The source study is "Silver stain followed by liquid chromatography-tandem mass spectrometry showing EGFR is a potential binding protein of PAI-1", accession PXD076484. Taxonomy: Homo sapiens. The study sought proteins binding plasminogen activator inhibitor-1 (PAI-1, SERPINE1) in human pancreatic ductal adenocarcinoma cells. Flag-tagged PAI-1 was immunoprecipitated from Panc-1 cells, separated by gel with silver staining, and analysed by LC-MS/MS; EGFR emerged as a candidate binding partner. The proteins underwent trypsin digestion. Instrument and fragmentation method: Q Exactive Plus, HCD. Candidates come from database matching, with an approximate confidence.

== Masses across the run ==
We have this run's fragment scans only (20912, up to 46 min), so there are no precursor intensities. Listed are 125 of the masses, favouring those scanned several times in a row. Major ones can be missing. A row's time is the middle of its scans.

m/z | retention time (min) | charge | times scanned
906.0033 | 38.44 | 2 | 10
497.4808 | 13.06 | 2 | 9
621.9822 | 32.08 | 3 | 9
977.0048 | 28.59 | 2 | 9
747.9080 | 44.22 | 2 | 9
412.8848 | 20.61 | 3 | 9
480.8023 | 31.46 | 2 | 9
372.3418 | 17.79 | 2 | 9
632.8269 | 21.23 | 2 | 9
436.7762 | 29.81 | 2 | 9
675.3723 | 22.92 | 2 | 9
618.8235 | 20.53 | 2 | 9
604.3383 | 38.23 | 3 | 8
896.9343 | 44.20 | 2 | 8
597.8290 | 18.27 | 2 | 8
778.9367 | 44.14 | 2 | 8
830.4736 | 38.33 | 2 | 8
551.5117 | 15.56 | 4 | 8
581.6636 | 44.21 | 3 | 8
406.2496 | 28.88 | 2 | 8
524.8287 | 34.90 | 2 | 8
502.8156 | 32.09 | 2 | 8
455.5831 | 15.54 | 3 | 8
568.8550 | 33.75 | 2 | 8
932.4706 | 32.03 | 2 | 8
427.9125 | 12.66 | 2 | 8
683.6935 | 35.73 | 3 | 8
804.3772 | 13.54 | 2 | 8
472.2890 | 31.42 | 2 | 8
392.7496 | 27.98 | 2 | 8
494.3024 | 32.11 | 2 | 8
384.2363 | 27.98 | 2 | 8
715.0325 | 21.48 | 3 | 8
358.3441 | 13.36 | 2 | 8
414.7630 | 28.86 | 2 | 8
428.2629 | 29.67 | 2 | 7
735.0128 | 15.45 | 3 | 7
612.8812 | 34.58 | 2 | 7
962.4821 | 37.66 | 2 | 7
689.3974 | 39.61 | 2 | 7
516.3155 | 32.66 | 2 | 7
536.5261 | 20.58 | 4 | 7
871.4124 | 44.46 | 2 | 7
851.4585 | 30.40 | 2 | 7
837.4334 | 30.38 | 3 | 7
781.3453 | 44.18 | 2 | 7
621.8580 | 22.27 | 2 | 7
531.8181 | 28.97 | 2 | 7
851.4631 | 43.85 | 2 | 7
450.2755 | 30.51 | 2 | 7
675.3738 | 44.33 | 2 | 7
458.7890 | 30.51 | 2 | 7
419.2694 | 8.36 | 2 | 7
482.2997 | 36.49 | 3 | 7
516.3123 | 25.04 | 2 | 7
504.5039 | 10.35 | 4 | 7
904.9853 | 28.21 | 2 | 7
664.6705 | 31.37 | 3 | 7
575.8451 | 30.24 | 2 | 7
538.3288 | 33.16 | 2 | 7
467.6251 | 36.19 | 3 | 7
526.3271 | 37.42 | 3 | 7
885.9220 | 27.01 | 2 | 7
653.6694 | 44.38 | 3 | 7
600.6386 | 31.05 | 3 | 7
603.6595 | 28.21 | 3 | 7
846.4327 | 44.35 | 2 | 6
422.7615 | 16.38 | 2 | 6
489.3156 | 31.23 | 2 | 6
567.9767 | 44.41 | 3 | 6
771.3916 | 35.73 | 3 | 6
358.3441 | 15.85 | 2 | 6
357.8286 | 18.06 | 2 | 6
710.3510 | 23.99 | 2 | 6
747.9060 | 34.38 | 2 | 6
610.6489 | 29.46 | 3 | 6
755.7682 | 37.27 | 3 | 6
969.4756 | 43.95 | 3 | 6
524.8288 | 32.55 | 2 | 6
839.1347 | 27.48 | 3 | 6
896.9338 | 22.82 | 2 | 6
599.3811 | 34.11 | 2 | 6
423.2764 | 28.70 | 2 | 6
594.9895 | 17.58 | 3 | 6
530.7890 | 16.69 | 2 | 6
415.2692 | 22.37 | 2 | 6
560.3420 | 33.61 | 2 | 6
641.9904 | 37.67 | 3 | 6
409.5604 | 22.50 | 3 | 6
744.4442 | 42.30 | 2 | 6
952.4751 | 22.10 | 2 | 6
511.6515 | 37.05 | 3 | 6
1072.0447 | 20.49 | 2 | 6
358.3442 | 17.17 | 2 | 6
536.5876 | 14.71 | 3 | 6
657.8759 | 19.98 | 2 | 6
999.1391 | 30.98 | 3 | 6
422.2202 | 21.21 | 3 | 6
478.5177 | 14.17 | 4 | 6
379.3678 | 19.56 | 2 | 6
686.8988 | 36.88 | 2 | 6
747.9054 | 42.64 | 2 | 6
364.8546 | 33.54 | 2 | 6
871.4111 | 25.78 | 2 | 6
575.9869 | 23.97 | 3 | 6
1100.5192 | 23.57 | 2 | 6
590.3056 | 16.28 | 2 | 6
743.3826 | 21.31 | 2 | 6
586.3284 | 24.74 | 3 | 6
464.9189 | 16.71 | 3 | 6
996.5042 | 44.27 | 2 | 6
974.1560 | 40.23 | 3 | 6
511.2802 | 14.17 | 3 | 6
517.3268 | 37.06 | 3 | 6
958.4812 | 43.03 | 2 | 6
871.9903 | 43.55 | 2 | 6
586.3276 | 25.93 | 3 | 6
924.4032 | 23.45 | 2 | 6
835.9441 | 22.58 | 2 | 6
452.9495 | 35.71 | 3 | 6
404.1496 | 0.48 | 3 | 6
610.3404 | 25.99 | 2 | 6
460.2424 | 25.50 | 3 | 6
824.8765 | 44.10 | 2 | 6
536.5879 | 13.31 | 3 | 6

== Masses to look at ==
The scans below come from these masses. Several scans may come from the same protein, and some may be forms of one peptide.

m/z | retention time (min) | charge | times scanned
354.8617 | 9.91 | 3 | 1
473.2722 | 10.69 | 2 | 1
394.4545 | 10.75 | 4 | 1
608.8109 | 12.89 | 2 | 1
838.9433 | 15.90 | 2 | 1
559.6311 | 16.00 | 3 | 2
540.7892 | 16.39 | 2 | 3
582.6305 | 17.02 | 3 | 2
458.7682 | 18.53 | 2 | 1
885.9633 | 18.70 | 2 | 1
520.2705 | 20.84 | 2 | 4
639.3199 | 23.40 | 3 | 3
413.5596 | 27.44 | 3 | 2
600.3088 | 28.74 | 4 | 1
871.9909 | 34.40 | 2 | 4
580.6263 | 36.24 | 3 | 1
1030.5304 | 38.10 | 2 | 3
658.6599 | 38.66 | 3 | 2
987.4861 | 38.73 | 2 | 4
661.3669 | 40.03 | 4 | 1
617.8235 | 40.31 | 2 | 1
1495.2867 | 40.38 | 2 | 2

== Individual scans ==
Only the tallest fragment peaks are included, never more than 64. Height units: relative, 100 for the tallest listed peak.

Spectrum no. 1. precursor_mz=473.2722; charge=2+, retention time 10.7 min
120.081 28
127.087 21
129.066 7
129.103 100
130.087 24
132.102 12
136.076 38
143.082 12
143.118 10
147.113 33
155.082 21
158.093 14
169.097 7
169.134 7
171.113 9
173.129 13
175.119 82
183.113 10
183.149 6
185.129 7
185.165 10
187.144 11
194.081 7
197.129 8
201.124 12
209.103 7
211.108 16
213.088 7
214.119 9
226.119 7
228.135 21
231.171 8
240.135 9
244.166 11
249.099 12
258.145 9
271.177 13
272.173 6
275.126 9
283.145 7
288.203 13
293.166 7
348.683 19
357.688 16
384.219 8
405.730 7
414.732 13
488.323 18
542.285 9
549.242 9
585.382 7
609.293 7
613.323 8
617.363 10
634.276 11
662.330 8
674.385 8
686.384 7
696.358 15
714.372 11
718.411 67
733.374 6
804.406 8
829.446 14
Annotation: {"175.119": "y_1", "288.203": "y_2", "488.323": "y_4", "617.363": "y_5", "718.411": "y_6", "228.135": "b_2", "158.093": "y_1-NH3", "271.177": "y_2-NH3", "829.446": "y_7-NH3", "414.732": "y_7-H2O 2+", "211.108": "b_2-NH3"}
Rank 1: VQTETVLR
Confidence in the match: very high

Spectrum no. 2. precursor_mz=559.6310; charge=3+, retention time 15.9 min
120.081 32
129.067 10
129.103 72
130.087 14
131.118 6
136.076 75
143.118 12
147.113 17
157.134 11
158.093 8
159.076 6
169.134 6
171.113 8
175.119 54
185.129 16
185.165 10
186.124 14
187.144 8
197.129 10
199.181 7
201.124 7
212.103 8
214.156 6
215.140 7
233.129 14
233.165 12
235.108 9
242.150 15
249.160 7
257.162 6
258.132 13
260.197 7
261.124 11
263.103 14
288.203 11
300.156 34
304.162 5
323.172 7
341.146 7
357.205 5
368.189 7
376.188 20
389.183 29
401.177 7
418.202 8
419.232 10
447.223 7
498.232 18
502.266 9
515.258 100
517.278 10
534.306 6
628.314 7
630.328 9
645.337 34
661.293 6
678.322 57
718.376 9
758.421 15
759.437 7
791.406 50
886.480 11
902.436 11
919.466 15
Annotation: {"175.119": "y_1", "304.162": "y_2", "418.202": "y_3", "515.258": "y_4", "258.132": "y_4 2+", "678.322": "y_5", "791.406": "y_6", "919.466": "y_7", "129.067": "b_2", "257.162": "b_3", "517.278": "b_5", "645.337": "b_6", "323.172": "b_6 2+", "758.421": "b_7", "886.480": "b_8", "158.093": "y_1-NH3", "401.177": "y_3-NH3", "498.232": "y_4-NH3", "661.293": "y_5-NH3", "902.436": "y_7-NH3", "628.314": "b_6-NH3", "186.124": "internal GK", "212.103": "internal PN", "214.156": "internal QL-CO", "233.129": "internal PY-CO", "242.150": "internal QL", "261.124": "internal PY", "341.146": "internal PNE", "389.183": "internal PYQ", "502.266": "internal PYQL", "630.328": "internal PYQLQ", "136.076": "immonium Y"}
Rank 1: AGKPYQLQIYPNER
Confidence in the match: very high

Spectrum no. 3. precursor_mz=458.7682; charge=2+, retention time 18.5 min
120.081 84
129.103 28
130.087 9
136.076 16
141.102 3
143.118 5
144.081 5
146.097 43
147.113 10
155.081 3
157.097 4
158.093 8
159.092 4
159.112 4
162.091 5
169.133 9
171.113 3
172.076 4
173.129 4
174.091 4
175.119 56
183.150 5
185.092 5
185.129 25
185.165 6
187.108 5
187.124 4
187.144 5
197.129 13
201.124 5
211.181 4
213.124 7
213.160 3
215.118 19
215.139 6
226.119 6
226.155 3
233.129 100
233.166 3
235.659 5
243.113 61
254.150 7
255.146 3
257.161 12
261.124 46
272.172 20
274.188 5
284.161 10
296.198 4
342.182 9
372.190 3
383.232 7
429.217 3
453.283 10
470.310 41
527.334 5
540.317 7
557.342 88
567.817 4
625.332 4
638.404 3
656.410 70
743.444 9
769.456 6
Annotation: {"175.119": "y_1", "274.188": "y_2", "470.310": "y_4", "235.659": "y_4 2+", "557.342": "y_5", "656.410": "y_6", "743.444": "y_7", "174.091": "b_1", "261.124": "b_2", "158.093": "y_1-NH3", "257.161": "y_2-NH3", "453.283": "y_4-NH3", "540.317": "y_5-NH3", "638.404": "y_6-H2O", "243.113": "b_2-H2O", "342.182": "b_3-H2O", "429.217": "b_4-H2O", "625.332": "b_6-H2O", "146.097": "a_1", "233.129": "a_2", "157.097": "internal SP-CO", "159.112": "internal SV-CO", "169.133": "internal PV-CO", "185.092": "internal SP", "187.108": "internal SV", "197.129": "internal PV", "284.161": "internal VSP", "296.198": "internal PVV", "383.232": "internal VSPV", "120.081": "immonium F"}
Rank 1: (+26.02)-FSVSPVVR
Confidence in the match: high

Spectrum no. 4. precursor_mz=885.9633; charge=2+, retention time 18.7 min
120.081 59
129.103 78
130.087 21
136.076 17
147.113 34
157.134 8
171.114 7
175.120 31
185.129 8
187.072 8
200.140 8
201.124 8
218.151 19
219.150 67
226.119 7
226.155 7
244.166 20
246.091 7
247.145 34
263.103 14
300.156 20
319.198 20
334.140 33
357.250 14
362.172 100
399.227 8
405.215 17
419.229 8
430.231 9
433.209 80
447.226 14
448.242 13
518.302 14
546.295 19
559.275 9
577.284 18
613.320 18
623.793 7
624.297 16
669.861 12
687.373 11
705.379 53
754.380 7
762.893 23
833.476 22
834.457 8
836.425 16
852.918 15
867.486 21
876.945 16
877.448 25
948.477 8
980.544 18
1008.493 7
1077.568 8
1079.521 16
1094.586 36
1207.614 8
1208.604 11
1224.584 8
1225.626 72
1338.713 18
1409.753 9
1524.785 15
Annotation: {"147.113": "y_1", "218.151": "y_2", "319.198": "y_3", "448.242": "y_4", "577.284": "y_5", "705.379": "y_6", "833.476": "y_7", "980.544": "y_8", "1094.586": "y_9", "1225.626": "y_10", "613.320": "y_10 2+", "1338.713": "y_11", "669.861": "y_11 2+", "1409.753": "y_12", "1524.785": "y_13", "762.893": "y_13 2+", "836.425": "y_14 2+", "247.145": "b_2", "362.172": "b_3", "433.209": "b_4", "546.295": "b_5", "129.103": "y_1-H2O", "130.087": "y_1-NH3", "200.140": "y_2-H2O", "201.124": "y_2-NH3", "430.231": "y_4-H2O", "559.275": "y_5-H2O", "687.373": "y_6-H2O", "1077.568": "y_9-NH3", "1207.614": "y_10-H2O", "1208.604": "y_10-NH3", "754.380": "y_13-NH3 2+", "219.150": "a_2", "405.215": "a_4", "518.302": "a_5", "877.448": "precursor-NH3 2+", "157.134": "internal AI-CO", "185.129": "internal AI", "187.072": "internal DA", "246.091": "internal MN", "263.103": "internal FD", "300.156": "internal DAI", "334.140": "internal FDA", "447.226": "internal FDAI", "120.081": "immonium F"}
Rank 1: VFDAIMNFKKEETAK
Confidence in the match: very high

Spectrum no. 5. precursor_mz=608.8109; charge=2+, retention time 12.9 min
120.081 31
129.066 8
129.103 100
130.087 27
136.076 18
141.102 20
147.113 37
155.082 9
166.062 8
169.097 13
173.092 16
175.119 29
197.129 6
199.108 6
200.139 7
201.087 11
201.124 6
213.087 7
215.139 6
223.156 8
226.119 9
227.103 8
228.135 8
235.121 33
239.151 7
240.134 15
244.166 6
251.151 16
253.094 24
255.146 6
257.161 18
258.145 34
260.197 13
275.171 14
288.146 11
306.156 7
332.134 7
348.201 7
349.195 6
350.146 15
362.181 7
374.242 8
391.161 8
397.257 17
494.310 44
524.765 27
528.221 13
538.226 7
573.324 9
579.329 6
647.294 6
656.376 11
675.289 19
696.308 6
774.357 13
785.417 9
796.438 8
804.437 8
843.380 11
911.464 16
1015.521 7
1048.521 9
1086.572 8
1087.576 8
Annotation: {"147.113": "y_1", "275.171": "y_2", "374.242": "y_3", "796.438": "y_6", "911.464": "y_7", "1048.521": "y_8", "524.765": "y_8 2+", "169.097": "b_2", "306.156": "b_3", "696.308": "b_6", "843.380": "b_7", "129.103": "y_1-H2O", "130.087": "y_1-NH3", "257.161": "y_2-H2O", "258.145": "y_2-NH3", "288.146": "b_3-H2O", "141.102": "a_2", "350.146": "internal PHD", "391.161": "internal DFQ", "528.221": "internal HDFQ", "538.226": "internal DFQF", "120.081": "immonium F"}
Rank 1: APHDFQFVQK
Confidence in the match: very high

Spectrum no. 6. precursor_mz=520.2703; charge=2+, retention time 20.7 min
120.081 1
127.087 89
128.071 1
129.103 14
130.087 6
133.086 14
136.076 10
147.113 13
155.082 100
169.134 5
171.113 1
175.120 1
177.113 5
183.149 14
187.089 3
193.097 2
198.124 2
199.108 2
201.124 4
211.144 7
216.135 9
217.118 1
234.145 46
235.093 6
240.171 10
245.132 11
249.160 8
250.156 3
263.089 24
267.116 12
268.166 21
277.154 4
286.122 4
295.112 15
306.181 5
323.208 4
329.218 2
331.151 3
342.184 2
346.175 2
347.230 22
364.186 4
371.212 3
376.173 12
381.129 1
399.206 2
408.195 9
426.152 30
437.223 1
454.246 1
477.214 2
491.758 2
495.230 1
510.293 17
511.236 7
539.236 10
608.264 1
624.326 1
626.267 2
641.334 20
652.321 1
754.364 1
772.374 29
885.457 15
Annotation: {"147.113": "y_1", "234.145": "y_2", "347.230": "y_3", "510.293": "y_4", "641.334": "y_5", "772.374": "y_6", "885.457": "y_7", "491.758": "y_8 2+", "155.082": "b_2", "268.166": "b_3", "399.206": "b_4", "129.103": "y_1-H2O", "130.087": "y_1-NH3", "216.135": "y_2-H2O", "217.118": "y_2-NH3", "329.218": "y_3-H2O", "754.364": "y_6-H2O", "250.156": "b_3-H2O", "127.087": "a_2", "240.171": "a_3", "371.212": "a_4", "183.149": "internal PL-CO", "201.124": "internal IS", "211.144": "internal PL", "235.093": "internal MM-CO", "245.132": "internal LM", "249.160": "internal YI-CO", "263.089": "internal MM", "267.116": "internal MY-CO", "277.154": "internal YI", "295.112": "internal MY", "342.184": "internal PLM", "346.175": "internal YIS-H2O", "364.186": "internal YIS", "376.173": "internal LMM", "408.195": "internal MYI", "426.152": "internal MMY", "495.230": "internal MYIS", "539.236": "internal LMMY", "136.076": "immonium Y"}
Rank 1: GPLMMYISK
Confidence in the match: very high

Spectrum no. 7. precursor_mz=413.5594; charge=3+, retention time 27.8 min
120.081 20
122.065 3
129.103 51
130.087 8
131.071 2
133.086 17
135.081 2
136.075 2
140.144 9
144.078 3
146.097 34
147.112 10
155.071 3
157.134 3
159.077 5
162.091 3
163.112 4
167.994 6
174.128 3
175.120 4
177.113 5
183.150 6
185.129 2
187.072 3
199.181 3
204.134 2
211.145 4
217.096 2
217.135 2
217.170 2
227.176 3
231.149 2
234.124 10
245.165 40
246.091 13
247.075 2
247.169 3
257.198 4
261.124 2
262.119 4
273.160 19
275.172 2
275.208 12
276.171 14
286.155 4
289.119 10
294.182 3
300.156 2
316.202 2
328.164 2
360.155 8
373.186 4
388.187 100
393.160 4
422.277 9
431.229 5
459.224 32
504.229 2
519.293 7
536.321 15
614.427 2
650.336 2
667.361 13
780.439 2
Annotation: {"147.112": "y_1", "275.208": "y_2", "422.277": "y_3", "536.321": "y_4", "667.361": "y_5", "780.439": "y_6", "273.160": "b_2", "388.187": "b_3", "459.224": "b_4", "129.103": "y_1-H2O", "130.087": "y_1-NH3", "257.198": "y_2-H2O", "519.293": "y_4-NH3", "650.336": "y_5-NH3", "245.165": "a_2", "431.229": "a_4", "157.134": "internal AI-CO", "159.077": "internal DA-CO", "185.129": "internal AI", "187.072": "internal DA", "234.124": "internal NF-CO", "246.091": "internal MN", "262.119": "internal NF", "276.171": "internal FK", "300.156": "internal DAI", "393.160": "internal MNF", "120.081": "immonium F"}
Rank 1: (+26.02)-VFDAIMNFKK
Confidence in the match: high

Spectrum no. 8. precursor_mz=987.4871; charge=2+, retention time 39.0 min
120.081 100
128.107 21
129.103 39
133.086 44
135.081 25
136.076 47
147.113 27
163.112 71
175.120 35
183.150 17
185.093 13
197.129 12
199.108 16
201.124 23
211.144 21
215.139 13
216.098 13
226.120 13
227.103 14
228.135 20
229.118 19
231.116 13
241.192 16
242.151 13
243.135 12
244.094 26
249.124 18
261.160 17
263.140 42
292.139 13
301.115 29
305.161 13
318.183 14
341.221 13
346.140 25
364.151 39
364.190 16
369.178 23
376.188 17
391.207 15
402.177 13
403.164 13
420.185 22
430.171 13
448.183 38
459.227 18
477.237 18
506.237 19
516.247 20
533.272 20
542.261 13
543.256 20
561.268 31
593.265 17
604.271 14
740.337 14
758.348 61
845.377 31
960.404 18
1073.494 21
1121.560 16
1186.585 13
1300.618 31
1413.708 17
Annotation: {"604.271": "y_5", "758.348": "y_7", "845.377": "y_8", "960.404": "y_9", "1073.494": "y_10", "1186.585": "y_11", "1300.618": "y_12", "1413.708": "y_13", "244.094": "b_3", "301.115": "b_4", "448.183": "b_5", "561.268": "b_6", "740.337": "y_7-H2O", "430.171": "b_5-H2O", "543.256": "b_6-H2O", "216.098": "a_3", "533.272": "a_6", "292.139": "internal PGH", "318.183": "internal GFL", "341.221": "internal LIN", "391.207": "internal PGHV", "506.237": "internal PGHVD", "120.081": "immonium F"}
Rank 1: DGAGFLINLIDSPGHVDFS
Confidence in the match: very high

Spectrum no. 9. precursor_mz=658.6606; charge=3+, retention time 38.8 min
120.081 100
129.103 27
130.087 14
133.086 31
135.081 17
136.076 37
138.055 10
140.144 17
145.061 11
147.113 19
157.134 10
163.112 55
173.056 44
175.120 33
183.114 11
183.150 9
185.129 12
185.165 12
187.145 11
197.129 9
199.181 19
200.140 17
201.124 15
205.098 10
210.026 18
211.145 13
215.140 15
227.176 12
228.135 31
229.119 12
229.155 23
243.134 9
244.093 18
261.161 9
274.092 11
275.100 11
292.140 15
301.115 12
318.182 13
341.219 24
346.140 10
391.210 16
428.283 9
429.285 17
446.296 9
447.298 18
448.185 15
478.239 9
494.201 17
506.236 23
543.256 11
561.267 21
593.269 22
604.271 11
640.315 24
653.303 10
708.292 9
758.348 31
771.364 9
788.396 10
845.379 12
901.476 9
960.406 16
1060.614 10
Same neutral mass as scan 8, in a different charge state and at about the same time. The peaks in common include scan 8's b_3, b_4, b_5, b_6, y_5, y_7, y_8 and y_9.
Annotation: {"604.271": "y_5", "758.348": "y_7", "845.379": "y_8", "960.406": "y_9", "173.056": "b_2", "244.093": "b_3", "301.115": "b_4", "448.185": "b_5", "561.267": "b_6", "788.396": "b_8", "901.476": "b_9", "543.256": "b_6-H2O", "771.364": "b_8-NH3", "145.061": "a_2", "292.140": "internal PGH", "318.182": "internal GFL", "341.219": "internal LIN", "391.210": "internal PGHV", "506.236": "internal PGHVD", "653.303": "internal PGHVDF", "120.081": "immonium F"}
Rank 1: DGAGFLINLIDSPGHVDFS
Confidence in the match: very high

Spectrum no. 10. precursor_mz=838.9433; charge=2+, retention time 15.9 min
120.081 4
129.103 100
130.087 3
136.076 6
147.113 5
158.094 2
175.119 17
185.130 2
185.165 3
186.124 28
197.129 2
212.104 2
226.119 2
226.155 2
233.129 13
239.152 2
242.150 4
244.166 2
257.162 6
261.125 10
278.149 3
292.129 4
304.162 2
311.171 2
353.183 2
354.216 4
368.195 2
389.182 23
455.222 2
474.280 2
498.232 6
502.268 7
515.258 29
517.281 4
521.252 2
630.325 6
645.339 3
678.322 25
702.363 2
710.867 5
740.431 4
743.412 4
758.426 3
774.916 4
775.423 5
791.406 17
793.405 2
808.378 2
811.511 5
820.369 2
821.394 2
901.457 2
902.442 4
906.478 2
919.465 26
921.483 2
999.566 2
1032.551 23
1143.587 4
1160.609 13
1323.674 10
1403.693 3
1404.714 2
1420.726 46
Same neutral mass as scan 2, in a different charge state and at about the same time. Recurring here: scan 2's b_6, b_7, y_1, y_2, y_4, y_5, y_6 and y_7.
Annotation: {"175.119": "y_1", "304.162": "y_2", "515.258": "y_4", "678.322": "y_5", "791.406": "y_6", "919.465": "y_7", "1032.551": "y_8", "1160.609": "y_9", "1323.674": "y_10", "1420.726": "y_11", "710.867": "y_11 2+", "774.916": "y_12 2+", "257.162": "b_3", "354.216": "b_4", "517.281": "b_5", "645.339": "b_6", "758.426": "b_7", "999.566": "b_9", "158.094": "y_1-NH3", "498.232": "y_4-NH3", "901.457": "y_7-H2O", "902.442": "y_7-NH3", "1143.587": "y_9-NH3", "1403.693": "y_11-NH3", "239.152": "b_3-H2O", "186.124": "internal GK", "212.104": "internal PN", "226.155": "internal KP", "233.129": "internal PY-CO", "242.150": "internal QL", "261.125": "internal PY", "292.129": "internal YQ", "389.182": "internal PYQ", "502.268": "internal PYQL", "630.325": "internal PYQLQ", "743.412": "internal PYQLQI", "136.076": "immonium Y", "775.423": "y_12 2+ isotope"}
Rank 1: AGKPYQLQIYPNER
Confidence in the match: very high

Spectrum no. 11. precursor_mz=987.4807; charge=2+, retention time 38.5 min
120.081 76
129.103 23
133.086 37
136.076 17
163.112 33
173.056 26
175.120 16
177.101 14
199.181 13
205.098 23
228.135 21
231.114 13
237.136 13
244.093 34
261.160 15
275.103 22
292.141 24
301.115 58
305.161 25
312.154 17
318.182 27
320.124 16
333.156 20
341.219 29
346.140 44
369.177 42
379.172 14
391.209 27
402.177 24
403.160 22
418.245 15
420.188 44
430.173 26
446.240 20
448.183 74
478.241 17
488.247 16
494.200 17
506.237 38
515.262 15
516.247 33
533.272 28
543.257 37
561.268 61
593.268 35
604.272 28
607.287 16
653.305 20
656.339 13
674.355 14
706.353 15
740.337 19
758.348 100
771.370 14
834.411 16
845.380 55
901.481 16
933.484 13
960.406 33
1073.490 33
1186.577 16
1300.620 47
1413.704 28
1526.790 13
The same precursor as scan 8. Shared peaks include that scan's y_5, y_7, y_8, y_9, y_10, y_11, y_12 and y_13.
Annotation: {"604.272": "y_5", "758.348": "y_7", "845.380": "y_8", "960.406": "y_9", "1073.490": "y_10", "1186.577": "y_11", "1300.620": "y_12", "1413.704": "y_13", "1526.790": "y_14", "173.056": "b_2", "244.093": "b_3", "301.115": "b_4", "448.183": "b_5", "561.268": "b_6", "674.355": "b_7", "901.481": "b_9", "740.337": "y_7-H2O", "430.173": "b_5-H2O", "543.257": "b_6-H2O", "656.339": "b_7-H2O", "771.370": "b_8-NH3", "420.188": "a_5", "533.272": "a_6", "177.101": "internal GF-CO", "205.098": "internal GF", "228.135": "internal IN", "237.136": "internal HV", "261.160": "internal FL", "292.141": "internal PGH", "318.182": "internal GFL", "333.156": "internal GAGF", "341.219": "internal LIN", "379.172": "internal SPGH", "391.209": "internal PGHV", "506.237": "internal PGHVD", "653.305": "internal PGHVDF", "120.081": "immonium F"}
Rank 1: DGAGFLINLIDSPGHVDFS
Confidence in the match: very high

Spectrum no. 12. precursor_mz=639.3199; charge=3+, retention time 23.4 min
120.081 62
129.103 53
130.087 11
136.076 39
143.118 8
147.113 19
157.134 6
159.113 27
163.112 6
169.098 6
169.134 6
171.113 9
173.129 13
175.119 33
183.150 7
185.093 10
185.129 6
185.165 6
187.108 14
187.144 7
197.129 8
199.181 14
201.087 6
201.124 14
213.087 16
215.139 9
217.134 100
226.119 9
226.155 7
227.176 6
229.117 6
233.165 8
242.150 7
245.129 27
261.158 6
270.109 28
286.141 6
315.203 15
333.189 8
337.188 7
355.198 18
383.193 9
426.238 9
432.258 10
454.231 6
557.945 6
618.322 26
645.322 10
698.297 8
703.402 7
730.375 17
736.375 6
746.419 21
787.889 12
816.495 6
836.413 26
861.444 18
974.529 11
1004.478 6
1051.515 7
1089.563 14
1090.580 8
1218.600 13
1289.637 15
Annotation: {"175.119": "y_1", "333.189": "y_3", "432.258": "y_4", "618.322": "y_6", "746.419": "y_7", "861.444": "y_8", "974.529": "y_9", "1089.563": "y_10", "1218.600": "y_11", "1289.637": "y_12", "645.322": "y_12 2+", "730.375": "y_14 2+", "787.889": "y_15 2+", "836.413": "y_16 2+", "557.945": "y_16 3+", "245.129": "b_2", "217.134": "a_2", "143.118": "internal GL-CO", "157.134": "internal LA-CO", "159.113": "internal VS-CO", "169.098": "internal VS-H2O", "171.113": "internal GL", "185.093": "internal PD-CO", "185.129": "internal LA", "187.108": "internal VS", "201.087": "internal AE", "201.124": "internal DI-CO", "213.087": "internal PD", "229.117": "internal DI", "242.150": "internal GLA", "270.109": "internal PDG", "286.141": "internal DGL", "383.193": "internal PDGL", "454.231": "internal PDGLA", "120.081": "immonium F"}
Rank 1: PFPDGLAEDIDKGEVSAR
Confidence in the match: very high

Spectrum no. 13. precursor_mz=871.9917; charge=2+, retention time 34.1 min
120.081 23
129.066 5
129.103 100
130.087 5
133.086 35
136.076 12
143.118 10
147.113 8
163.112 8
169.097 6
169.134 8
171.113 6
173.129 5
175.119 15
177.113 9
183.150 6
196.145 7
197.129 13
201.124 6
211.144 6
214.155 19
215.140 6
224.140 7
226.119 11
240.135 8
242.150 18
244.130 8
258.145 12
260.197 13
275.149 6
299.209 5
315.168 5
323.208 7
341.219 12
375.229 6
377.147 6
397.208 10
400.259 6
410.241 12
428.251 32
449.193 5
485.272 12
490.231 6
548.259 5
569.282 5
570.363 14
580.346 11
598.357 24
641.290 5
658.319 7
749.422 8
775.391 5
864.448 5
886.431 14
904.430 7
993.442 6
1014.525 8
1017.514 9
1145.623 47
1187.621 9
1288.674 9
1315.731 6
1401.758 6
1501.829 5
Annotation: {"260.197": "y_2", "375.229": "y_3", "749.422": "y_6", "864.448": "y_7", "1145.623": "y_10", "1315.731": "y_12", "171.113": "b_2", "299.209": "b_3", "428.251": "b_4", "485.272": "b_5", "598.357": "b_6", "410.241": "b_4-H2O", "580.346": "b_6-H2O", "143.118": "a_2", "400.259": "a_4", "570.363": "a_6", "315.168": "internal KEG", "377.147": "internal DNF", "397.208": "internal EGIP", "490.231": "internal LDNF", "658.319": "internal PALDNF", "120.081": "immonium F"}
Rank 1: GLKEGIPALDNFLDKL
Confidence in the match: very high

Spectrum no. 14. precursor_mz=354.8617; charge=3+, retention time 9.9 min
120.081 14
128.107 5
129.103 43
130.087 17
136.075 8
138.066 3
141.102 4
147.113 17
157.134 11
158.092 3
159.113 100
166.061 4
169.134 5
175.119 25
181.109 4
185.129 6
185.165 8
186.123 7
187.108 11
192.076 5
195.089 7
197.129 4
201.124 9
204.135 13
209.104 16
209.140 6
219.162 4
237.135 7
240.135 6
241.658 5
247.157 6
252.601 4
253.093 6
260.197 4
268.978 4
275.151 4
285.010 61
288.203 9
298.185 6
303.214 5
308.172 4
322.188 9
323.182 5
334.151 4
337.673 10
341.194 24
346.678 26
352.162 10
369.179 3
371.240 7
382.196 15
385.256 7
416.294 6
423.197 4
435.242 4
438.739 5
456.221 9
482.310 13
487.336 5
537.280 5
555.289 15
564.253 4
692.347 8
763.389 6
Annotation: {"147.113": "y_1", "204.135": "y_2", "341.194": "y_3", "456.221": "y_4", "555.289": "y_5", "692.347": "y_6", "346.678": "y_6 2+", "763.389": "y_7", "382.196": "y_7 2+", "438.739": "y_8 2+", "187.108": "b_2", "129.103": "y_1-H2O", "130.087": "y_1-NH3", "186.123": "y_2-H2O", "323.182": "y_3-H2O", "537.280": "y_5-H2O", "337.673": "y_6-H2O 2+", "159.113": "a_2", "157.134": "internal IA-CO", "181.109": "internal AH-CO", "185.129": "internal IA", "195.089": "internal HG", "209.104": "internal AH", "209.140": "internal HV-CO", "237.135": "internal HV", "253.093": "internal DH", "308.172": "internal AHV", "322.188": "internal IAH", "352.162": "internal HVD", "423.197": "internal AHVD"}
Rank 1: SVIAHVDHGK
Confidence in the match: very high

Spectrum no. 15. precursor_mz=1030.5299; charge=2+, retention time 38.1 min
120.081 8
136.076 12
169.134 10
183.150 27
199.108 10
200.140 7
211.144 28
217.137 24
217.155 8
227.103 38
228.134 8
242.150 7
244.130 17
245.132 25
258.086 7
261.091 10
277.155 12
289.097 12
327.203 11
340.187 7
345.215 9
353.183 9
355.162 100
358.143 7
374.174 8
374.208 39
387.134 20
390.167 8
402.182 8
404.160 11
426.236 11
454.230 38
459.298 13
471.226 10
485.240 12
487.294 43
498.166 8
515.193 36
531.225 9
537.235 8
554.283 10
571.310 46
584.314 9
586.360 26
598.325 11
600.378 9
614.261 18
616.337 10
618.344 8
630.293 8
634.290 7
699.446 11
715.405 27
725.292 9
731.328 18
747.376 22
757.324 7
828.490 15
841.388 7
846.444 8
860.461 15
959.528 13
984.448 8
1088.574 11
Annotation: {"217.155": "y_2", "345.215": "y_3", "571.310": "y_5", "245.132": "b_2", "374.174": "b_3", "471.226": "b_4", "584.314": "b_5", "747.376": "b_6", "860.461": "b_7", "959.528": "b_8", "1088.574": "b_9", "327.203": "y_3-H2O", "554.283": "y_5-NH3", "841.388": "y_7-H2O", "217.137": "a_2", "340.187": "internal EPI", "355.162": "internal PEQ", "358.143": "internal MEP", "374.208": "internal PIY", "387.134": "internal C(+57.02)PE", "402.182": "internal IQC(+57.02)", "454.230": "internal PEQV", "487.294": "internal PIYL", "515.193": "internal QC(+57.02)PE", "531.225": "internal EIQC(+57.02)", "586.360": "internal PIYLV", "715.405": "internal PIYLVE", "136.076": "immonium Y"}
Rank 1: LMEPIYLVEIQC(+57.02)PEQVV
Confidence in the match: very high

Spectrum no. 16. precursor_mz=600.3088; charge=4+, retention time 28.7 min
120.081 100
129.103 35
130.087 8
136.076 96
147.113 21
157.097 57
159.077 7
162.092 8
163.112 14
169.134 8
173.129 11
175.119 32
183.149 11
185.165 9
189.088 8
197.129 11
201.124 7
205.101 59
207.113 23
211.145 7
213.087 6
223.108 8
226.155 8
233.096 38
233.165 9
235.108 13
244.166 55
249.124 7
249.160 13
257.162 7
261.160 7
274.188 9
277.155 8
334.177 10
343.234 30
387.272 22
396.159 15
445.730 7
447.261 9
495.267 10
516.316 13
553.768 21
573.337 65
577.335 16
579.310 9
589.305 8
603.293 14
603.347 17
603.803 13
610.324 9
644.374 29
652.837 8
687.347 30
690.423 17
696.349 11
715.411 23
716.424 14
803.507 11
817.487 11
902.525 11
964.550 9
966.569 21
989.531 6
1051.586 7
Annotation: {"175.119": "y_1", "274.188": "y_2", "387.272": "y_3", "516.316": "y_4", "573.337": "y_5", "644.374": "y_6", "715.411": "y_7", "553.768": "b_9 2+", "652.837": "b_11 2+", "696.349": "b_12 2+", "257.162": "y_2-NH3", "687.347": "b_12-H2O 2+", "189.088": "a_2", "136.076": "immonium Y"}
Rank 1: DTPLEHHLYVVSYEAAGEIVR
Confidence in the match: very high
Probable co-eluting peptide: TMYLLGYIPK, 2+, precursor 599.83. Ions: y_1 147.113, b_2 233.096, y_2 244.166, b_3 396.159, y_5 577.335, y_6 690.423, y_7 803.507, y_8 966.569

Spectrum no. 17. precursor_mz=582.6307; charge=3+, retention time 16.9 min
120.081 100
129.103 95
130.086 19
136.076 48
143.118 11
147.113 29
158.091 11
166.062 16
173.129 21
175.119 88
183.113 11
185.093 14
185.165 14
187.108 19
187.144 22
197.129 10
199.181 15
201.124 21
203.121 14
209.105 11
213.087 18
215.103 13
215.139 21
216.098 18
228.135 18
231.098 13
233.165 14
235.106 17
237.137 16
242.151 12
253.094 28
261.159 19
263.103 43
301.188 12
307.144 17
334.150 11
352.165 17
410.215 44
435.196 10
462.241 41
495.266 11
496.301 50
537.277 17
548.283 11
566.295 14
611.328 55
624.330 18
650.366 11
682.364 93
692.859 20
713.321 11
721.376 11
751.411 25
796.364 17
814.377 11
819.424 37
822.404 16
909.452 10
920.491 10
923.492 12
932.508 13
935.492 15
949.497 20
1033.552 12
Annotation: {"175.119": "y_1", "496.301": "y_4", "611.328": "y_5", "682.364": "y_6", "819.424": "y_7", "410.215": "y_7 2+", "932.508": "y_8", "1033.552": "y_9", "624.330": "y_11 2+", "692.859": "y_12 2+", "462.241": "y_12 3+", "495.266": "y_13 3+", "263.103": "b_2", "713.321": "b_6", "814.377": "b_7", "158.091": "y_1-NH3", "796.364": "b_7-H2O", "909.452": "b_8-H2O", "235.106": "a_2", "173.129": "internal VT-CO", "183.113": "internal VT-H2O", "187.108": "internal DV-CO", "187.144": "internal TL-CO", "197.129": "internal TL-H2O", "201.124": "internal VT", "209.105": "internal HA", "215.103": "internal DV", "215.139": "internal TL", "237.137": "internal VH", "253.094": "internal HD", "352.165": "internal DVH", "120.081": "immonium F"}
Rank 1: FDVHDVTLHADAIHR
Confidence in the match: very high

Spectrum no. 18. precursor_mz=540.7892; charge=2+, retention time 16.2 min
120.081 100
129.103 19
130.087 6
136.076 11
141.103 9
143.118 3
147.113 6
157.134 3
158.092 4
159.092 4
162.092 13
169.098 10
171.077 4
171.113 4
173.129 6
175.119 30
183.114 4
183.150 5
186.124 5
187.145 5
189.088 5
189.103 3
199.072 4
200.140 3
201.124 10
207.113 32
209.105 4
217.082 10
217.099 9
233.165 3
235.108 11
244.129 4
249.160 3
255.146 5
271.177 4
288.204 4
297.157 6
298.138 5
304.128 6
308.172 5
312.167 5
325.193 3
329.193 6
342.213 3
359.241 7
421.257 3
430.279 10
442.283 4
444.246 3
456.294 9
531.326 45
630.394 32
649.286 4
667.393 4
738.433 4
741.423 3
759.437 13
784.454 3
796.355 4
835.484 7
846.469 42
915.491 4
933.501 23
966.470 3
Annotation: {"175.119": "y_1", "288.204": "y_2", "359.241": "y_3", "430.279": "y_4", "531.326": "y_5", "630.394": "y_6", "759.437": "y_7", "846.469": "y_8", "933.501": "y_9", "235.108": "b_2", "158.092": "y_1-NH3", "271.177": "y_2-NH3", "342.213": "y_3-NH3", "741.423": "y_7-H2O", "915.491": "y_9-H2O", "217.099": "b_2-H2O", "304.128": "b_3-H2O", "207.113": "a_2", "173.129": "internal VT-CO", "183.114": "internal VT-H2O", "189.088": "internal SE-CO", "199.072": "internal SE-H2O", "201.124": "internal VT", "217.082": "internal SE", "244.129": "internal TAA", "120.081": "immonium F"}
Rank 1: FSSEVTAALR
Confidence in the match: very high

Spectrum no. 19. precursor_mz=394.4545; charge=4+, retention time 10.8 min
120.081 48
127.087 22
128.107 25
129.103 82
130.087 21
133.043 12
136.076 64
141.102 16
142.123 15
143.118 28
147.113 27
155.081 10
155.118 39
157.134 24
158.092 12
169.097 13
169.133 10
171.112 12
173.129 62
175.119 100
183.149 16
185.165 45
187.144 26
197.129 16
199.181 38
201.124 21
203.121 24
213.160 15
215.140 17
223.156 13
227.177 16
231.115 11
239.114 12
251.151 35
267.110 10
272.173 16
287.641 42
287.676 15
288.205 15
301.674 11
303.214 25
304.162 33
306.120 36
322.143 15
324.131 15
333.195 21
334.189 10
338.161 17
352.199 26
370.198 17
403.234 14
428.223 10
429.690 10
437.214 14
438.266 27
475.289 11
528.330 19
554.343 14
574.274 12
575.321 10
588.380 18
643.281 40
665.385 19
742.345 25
Annotation: {"175.119": "y_1", "272.173": "y_2", "528.330": "y_4", "665.385": "y_5", "333.195": "y_5 2+", "438.266": "y_7 2+", "201.124": "b_2", "158.092": "y_1-NH3", "173.129": "a_2"}
Rank 1: LSGPDDDPLHKQPR
Confidence in the match: high

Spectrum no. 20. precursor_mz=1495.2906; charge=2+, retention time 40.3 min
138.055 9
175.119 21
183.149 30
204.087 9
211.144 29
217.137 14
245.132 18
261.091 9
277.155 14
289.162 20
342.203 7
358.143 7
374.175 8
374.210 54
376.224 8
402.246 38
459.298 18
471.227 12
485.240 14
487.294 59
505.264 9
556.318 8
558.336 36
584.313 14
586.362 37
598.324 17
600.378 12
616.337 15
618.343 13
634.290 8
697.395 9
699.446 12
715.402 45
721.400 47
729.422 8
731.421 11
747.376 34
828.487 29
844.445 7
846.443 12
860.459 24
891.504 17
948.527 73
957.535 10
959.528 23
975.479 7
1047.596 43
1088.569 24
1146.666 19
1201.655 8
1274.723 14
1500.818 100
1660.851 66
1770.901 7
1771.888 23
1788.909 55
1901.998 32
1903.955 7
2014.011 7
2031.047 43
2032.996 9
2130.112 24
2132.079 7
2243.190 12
Relative to scan 15, the neutral mass is about 929.52 Da heavier. Recurring here: that scan's b_2, b_3, b_4, b_5, b_6, b_7, b_8 and b_9. Shifted by that mass: that scan's y_2 to 1146.666 (y_11 here), y_3 to 1274.723 (y_12 here), y_5 to 1500.818 (y_14 here).
Annotation: {"175.119": "y_1", "289.162": "y_2", "402.246": "y_3", "558.336": "y_5", "721.400": "y_6", "891.504": "y_8", "948.527": "y_9", "1047.596": "y_10", "1146.666": "y_11", "1274.723": "y_12", "1500.818": "y_14", "1660.851": "y_15", "1788.909": "y_16", "1901.998": "y_17", "2031.047": "y_18", "2130.112": "y_19", "2243.190": "y_20", "245.132": "b_2", "374.175": "b_3", "471.227": "b_4", "584.313": "b_5", "747.376": "b_6", "860.459": "b_7", "959.528": "b_8", "1088.569": "b_9", "1201.655": "b_10", "1770.901": "y_16-H2O", "1771.888": "y_16-NH3", "2014.011": "y_18-NH3", "217.137": "a_2", "556.318": "a_5", "183.149": "internal PI-CO", "211.144": "internal PI", "261.091": "internal ME", "277.155": "internal IY", "342.203": "internal LVE", "358.143": "internal MEP", "374.210": "internal PIY", "376.224": "internal YLV", "487.294": "internal PIYL", "505.264": "internal YLVE", "586.362": "internal PIYLV", "715.402": "internal PIYLVE"}
Rank 1: LMEPIYLVEIQC(+57.02)PEQVVGGIYGVLNR
Confidence in the match: very high

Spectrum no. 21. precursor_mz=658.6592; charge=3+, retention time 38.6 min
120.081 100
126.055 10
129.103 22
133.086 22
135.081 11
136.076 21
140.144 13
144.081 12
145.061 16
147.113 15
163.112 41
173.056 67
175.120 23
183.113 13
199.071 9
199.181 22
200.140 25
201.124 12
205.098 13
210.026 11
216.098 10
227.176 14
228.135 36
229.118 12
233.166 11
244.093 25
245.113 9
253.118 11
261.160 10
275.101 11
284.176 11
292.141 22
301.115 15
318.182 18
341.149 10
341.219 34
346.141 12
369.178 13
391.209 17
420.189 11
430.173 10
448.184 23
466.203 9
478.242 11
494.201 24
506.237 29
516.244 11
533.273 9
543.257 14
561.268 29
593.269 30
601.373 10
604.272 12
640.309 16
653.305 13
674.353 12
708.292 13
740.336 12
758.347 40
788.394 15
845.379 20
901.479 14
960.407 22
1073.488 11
The same neutral mass as scan 8, in a different charge state and at about the same time. Shared peaks include scan 8's b_4, b_5, b_6, y_5, y_7, y_8, y_9 and y_10.
Annotation: {"253.118": "y_2", "604.272": "y_5", "758.347": "y_7", "845.379": "y_8", "960.407": "y_9", "1073.488": "y_10", "173.056": "b_2", "244.093": "b_3", "301.115": "b_4", "448.184": "b_5", "561.268": "b_6", "674.353": "b_7", "788.394": "b_8", "901.479": "b_9", "740.336": "y_7-H2O", "430.173": "b_5-H2O", "543.257": "b_6-H2O", "145.061": "a_2", "216.098": "a_3", "420.189": "a_5", "533.273": "a_6", "292.141": "internal PGH", "318.182": "internal GFL", "341.219": "internal LIN", "391.209": "internal PGHV", "506.237": "internal PGHVD", "653.305": "internal PGHVDF", "120.081": "immonium F"}
Rank 1: DGAGFLINLIDSPGHVDFS
Confidence in the match: very high

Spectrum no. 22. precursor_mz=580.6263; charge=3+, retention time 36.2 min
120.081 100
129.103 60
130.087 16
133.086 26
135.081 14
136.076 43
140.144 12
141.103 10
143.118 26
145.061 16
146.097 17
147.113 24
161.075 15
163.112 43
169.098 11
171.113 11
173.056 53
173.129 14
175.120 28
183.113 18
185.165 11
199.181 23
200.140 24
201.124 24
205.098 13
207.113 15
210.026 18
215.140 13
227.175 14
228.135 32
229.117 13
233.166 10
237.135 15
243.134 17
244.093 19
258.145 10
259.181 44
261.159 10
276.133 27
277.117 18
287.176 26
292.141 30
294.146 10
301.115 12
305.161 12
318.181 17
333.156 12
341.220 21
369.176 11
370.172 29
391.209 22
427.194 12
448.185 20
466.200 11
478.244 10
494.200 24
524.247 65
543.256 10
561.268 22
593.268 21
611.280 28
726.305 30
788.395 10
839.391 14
Against scan 11, the neutral mass is about 234.09 Da lighter. Recurring here: scan 11's b_2, b_3, b_4, b_5 and b_6. Moved by the same mass: that scan's y_5 to 370.172 (y_3 here), y_7 to 524.247 (y_5 here), y_8 to 611.280 (y_6 here), y_9 to 726.305 (y_7 here), y_10 to 839.391 (y_8 here).
Annotation: {"370.172": "y_3", "427.194": "y_4", "524.247": "y_5", "611.280": "y_6", "726.305": "y_7", "839.391": "y_8", "173.056": "b_2", "244.093": "b_3", "301.115": "b_4", "448.185": "b_5", "561.268": "b_6", "788.395": "b_8", "205.098": "y_4-H2O 2+", "593.268": "y_6-H2O", "543.256": "b_6-H2O", "145.061": "a_2", "276.133": "internal AGF", "292.141": "internal PGH", "318.181": "internal GFL", "333.156": "internal GAGF", "341.220": "internal LIN", "391.209": "internal PGHV", "120.081": "immonium F"}
Rank 1: DGAGFLINLIDSPGHVD
Confidence in the match: very high

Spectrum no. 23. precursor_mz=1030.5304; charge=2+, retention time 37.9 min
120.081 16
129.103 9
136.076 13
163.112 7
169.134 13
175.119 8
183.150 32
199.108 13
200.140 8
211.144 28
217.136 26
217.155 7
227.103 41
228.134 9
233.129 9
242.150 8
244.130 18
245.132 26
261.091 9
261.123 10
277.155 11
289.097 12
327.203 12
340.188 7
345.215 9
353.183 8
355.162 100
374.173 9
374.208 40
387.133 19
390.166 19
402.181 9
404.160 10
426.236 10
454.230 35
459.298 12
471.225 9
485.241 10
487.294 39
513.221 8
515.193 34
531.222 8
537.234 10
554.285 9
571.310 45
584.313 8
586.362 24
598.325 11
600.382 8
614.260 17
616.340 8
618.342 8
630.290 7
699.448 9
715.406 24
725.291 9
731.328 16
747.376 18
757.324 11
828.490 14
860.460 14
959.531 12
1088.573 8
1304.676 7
Same precursor as scan 15 and at about the same time. Recurring here: scan 15's b_5, b_6, b_7, b_8, b_9, y_2, y_3 and y_5.
Annotation: {"217.155": "y_2", "345.215": "y_3", "571.310": "y_5", "245.132": "b_2", "374.173": "b_3", "471.225": "b_4", "584.313": "b_5", "747.376": "b_6", "860.460": "b_7", "959.531": "b_8", "1088.573": "b_9", "327.203": "y_3-H2O", "554.285": "y_5-NH3", "217.136": "a_2", "340.188": "internal EPI", "355.162": "internal PEQ", "374.208": "internal PIY", "387.133": "internal C(+57.02)PE", "402.181": "internal IQC(+57.02)", "454.230": "internal PEQV", "487.294": "internal PIYL", "515.193": "internal QC(+57.02)PE", "531.222": "internal EIQC(+57.02)", "586.362": "internal PIYLV", "715.406": "internal PIYLVE", "136.076": "immonium Y"}
Rank 1: LMEPIYLVEIQC(+57.02)PEQVV
Confidence in the match: very high

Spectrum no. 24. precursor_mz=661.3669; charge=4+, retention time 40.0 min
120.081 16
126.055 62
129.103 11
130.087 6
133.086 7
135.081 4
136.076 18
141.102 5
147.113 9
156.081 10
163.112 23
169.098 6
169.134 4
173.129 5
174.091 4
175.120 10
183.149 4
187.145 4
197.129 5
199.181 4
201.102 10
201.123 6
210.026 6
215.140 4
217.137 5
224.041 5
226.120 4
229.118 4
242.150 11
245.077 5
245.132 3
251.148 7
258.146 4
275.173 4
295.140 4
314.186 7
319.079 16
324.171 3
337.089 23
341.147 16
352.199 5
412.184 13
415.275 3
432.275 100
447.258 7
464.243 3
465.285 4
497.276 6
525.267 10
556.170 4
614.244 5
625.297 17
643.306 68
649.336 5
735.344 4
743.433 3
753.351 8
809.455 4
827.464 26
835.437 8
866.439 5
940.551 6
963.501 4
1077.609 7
Annotation: {"147.113": "y_1", "275.173": "y_2", "447.258": "y_4", "827.464": "y_8", "940.551": "y_9", "1077.609": "y_10", "753.351": "b_7", "866.439": "b_8", "129.103": "y_1-H2O", "130.087": "y_1-NH3", "258.146": "y_2-NH3", "809.455": "y_8-H2O", "324.171": "b_2-H2O", "735.344": "b_7-H2O", "201.102": "a_1", "314.186": "a_2"}
Rank 1: (+42.01)-WLPAGDALLQMITIHLPSPVTAQK
Confidence in the match: low

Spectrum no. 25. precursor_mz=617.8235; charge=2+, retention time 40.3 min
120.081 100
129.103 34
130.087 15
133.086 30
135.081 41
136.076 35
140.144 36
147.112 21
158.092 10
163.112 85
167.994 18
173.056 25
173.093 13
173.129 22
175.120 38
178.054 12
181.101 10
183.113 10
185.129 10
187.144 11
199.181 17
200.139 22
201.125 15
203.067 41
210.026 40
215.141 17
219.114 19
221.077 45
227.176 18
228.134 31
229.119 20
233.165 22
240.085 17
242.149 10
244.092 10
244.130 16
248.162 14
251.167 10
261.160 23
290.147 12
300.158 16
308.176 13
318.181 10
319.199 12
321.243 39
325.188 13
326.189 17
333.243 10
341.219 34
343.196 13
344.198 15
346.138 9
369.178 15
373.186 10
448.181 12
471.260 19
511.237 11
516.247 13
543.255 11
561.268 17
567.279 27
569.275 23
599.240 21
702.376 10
Compared with scan 22, the neutral mass is about 505.22 Da lighter. Shared peaks include that scan's b_2, b_3, b_5 and b_6. Shifted by that mass: scan 22's y_7 to 221.077 (y_2 here).
Annotation: {"221.077": "y_2", "173.056": "b_2", "244.092": "b_3", "448.181": "b_5", "561.268": "b_6", "203.067": "y_2-H2O", "543.255": "b_6-H2O", "120.081": "immonium F"}
Rank 1: DGAGFLINLIDS
Confidence in the match: moderate

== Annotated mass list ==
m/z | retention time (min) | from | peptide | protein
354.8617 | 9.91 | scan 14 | SVIAHVDHGK | EEF2
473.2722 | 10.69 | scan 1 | VQTETVLR | EEF2
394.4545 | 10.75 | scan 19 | LSGPDDDPLHKQPR | DPP9
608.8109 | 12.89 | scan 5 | APHDFQFVQK | DPP9
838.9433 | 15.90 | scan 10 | AGKPYQLQIYPNER | DPP9
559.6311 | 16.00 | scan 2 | AGKPYQLQIYPNER | DPP9
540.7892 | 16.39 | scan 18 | FSSEVTAALR | EEF2
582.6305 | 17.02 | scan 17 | FDVHDVTLHADAIHR | EEF2
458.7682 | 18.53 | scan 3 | (+26.02)-FSVSPVVR | EEF2
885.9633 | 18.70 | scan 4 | VFDAIMNFKKEETAK | EEF2
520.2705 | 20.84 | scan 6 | GPLMMYISK | EEF2
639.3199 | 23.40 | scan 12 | PFPDGLAEDIDKGEVSAR | EEF2
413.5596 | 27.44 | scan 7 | (+26.02)-VFDAIMNFKK | EEF2
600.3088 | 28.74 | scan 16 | DTPLEHHLYVVSYEAAGEIVR | DPP9
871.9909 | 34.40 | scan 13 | GLKEGIPALDNFLDKL | EEF2
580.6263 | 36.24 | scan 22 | DGAGFLINLIDSPGHVD | EEF2
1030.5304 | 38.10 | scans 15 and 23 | LMEPIYLVEIQC(+57.02)PEQVV | EEF2
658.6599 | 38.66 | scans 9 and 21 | DGAGFLINLIDSPGHVDFS | EEF2
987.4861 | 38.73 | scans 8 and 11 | DGAGFLINLIDSPGHVDFS | EEF2
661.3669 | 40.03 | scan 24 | (+42.01)-WLPAGDALLQMITIHLPSPVTAQK (only a guess) | EEF2, if the peptide is right
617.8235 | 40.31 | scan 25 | DGAGFLINLIDS (uncertain) | EEF2, if the peptide is right
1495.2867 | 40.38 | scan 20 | LMEPIYLVEIQC(+57.02)PEQVVGGIYGVLNR | EEF2

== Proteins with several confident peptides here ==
- Scans 1, 3, 4, 6, 7, 8, 9, 11, 12, 13, 14, 15, 17, 18, 20, 21, 22 and 23: 14 peptides of Elongation factor 2 (EEF2, P13639). These scans cover residues 23-32, 94-120, 137-144, 300-314, 392-400, 499-506, 608-625, 702-716, 740-765 and 843-858 of its 858 residues. Scans 24 and 25 may belong here too.
- Scans 2, 5, 10, 16 and 19: 4 peptides of Dipeptidyl peptidase 9 (DPP9, Q86TI2). These scans cover residues 52-61, 520-540, 577-590 and 826-839 of its 863 residues.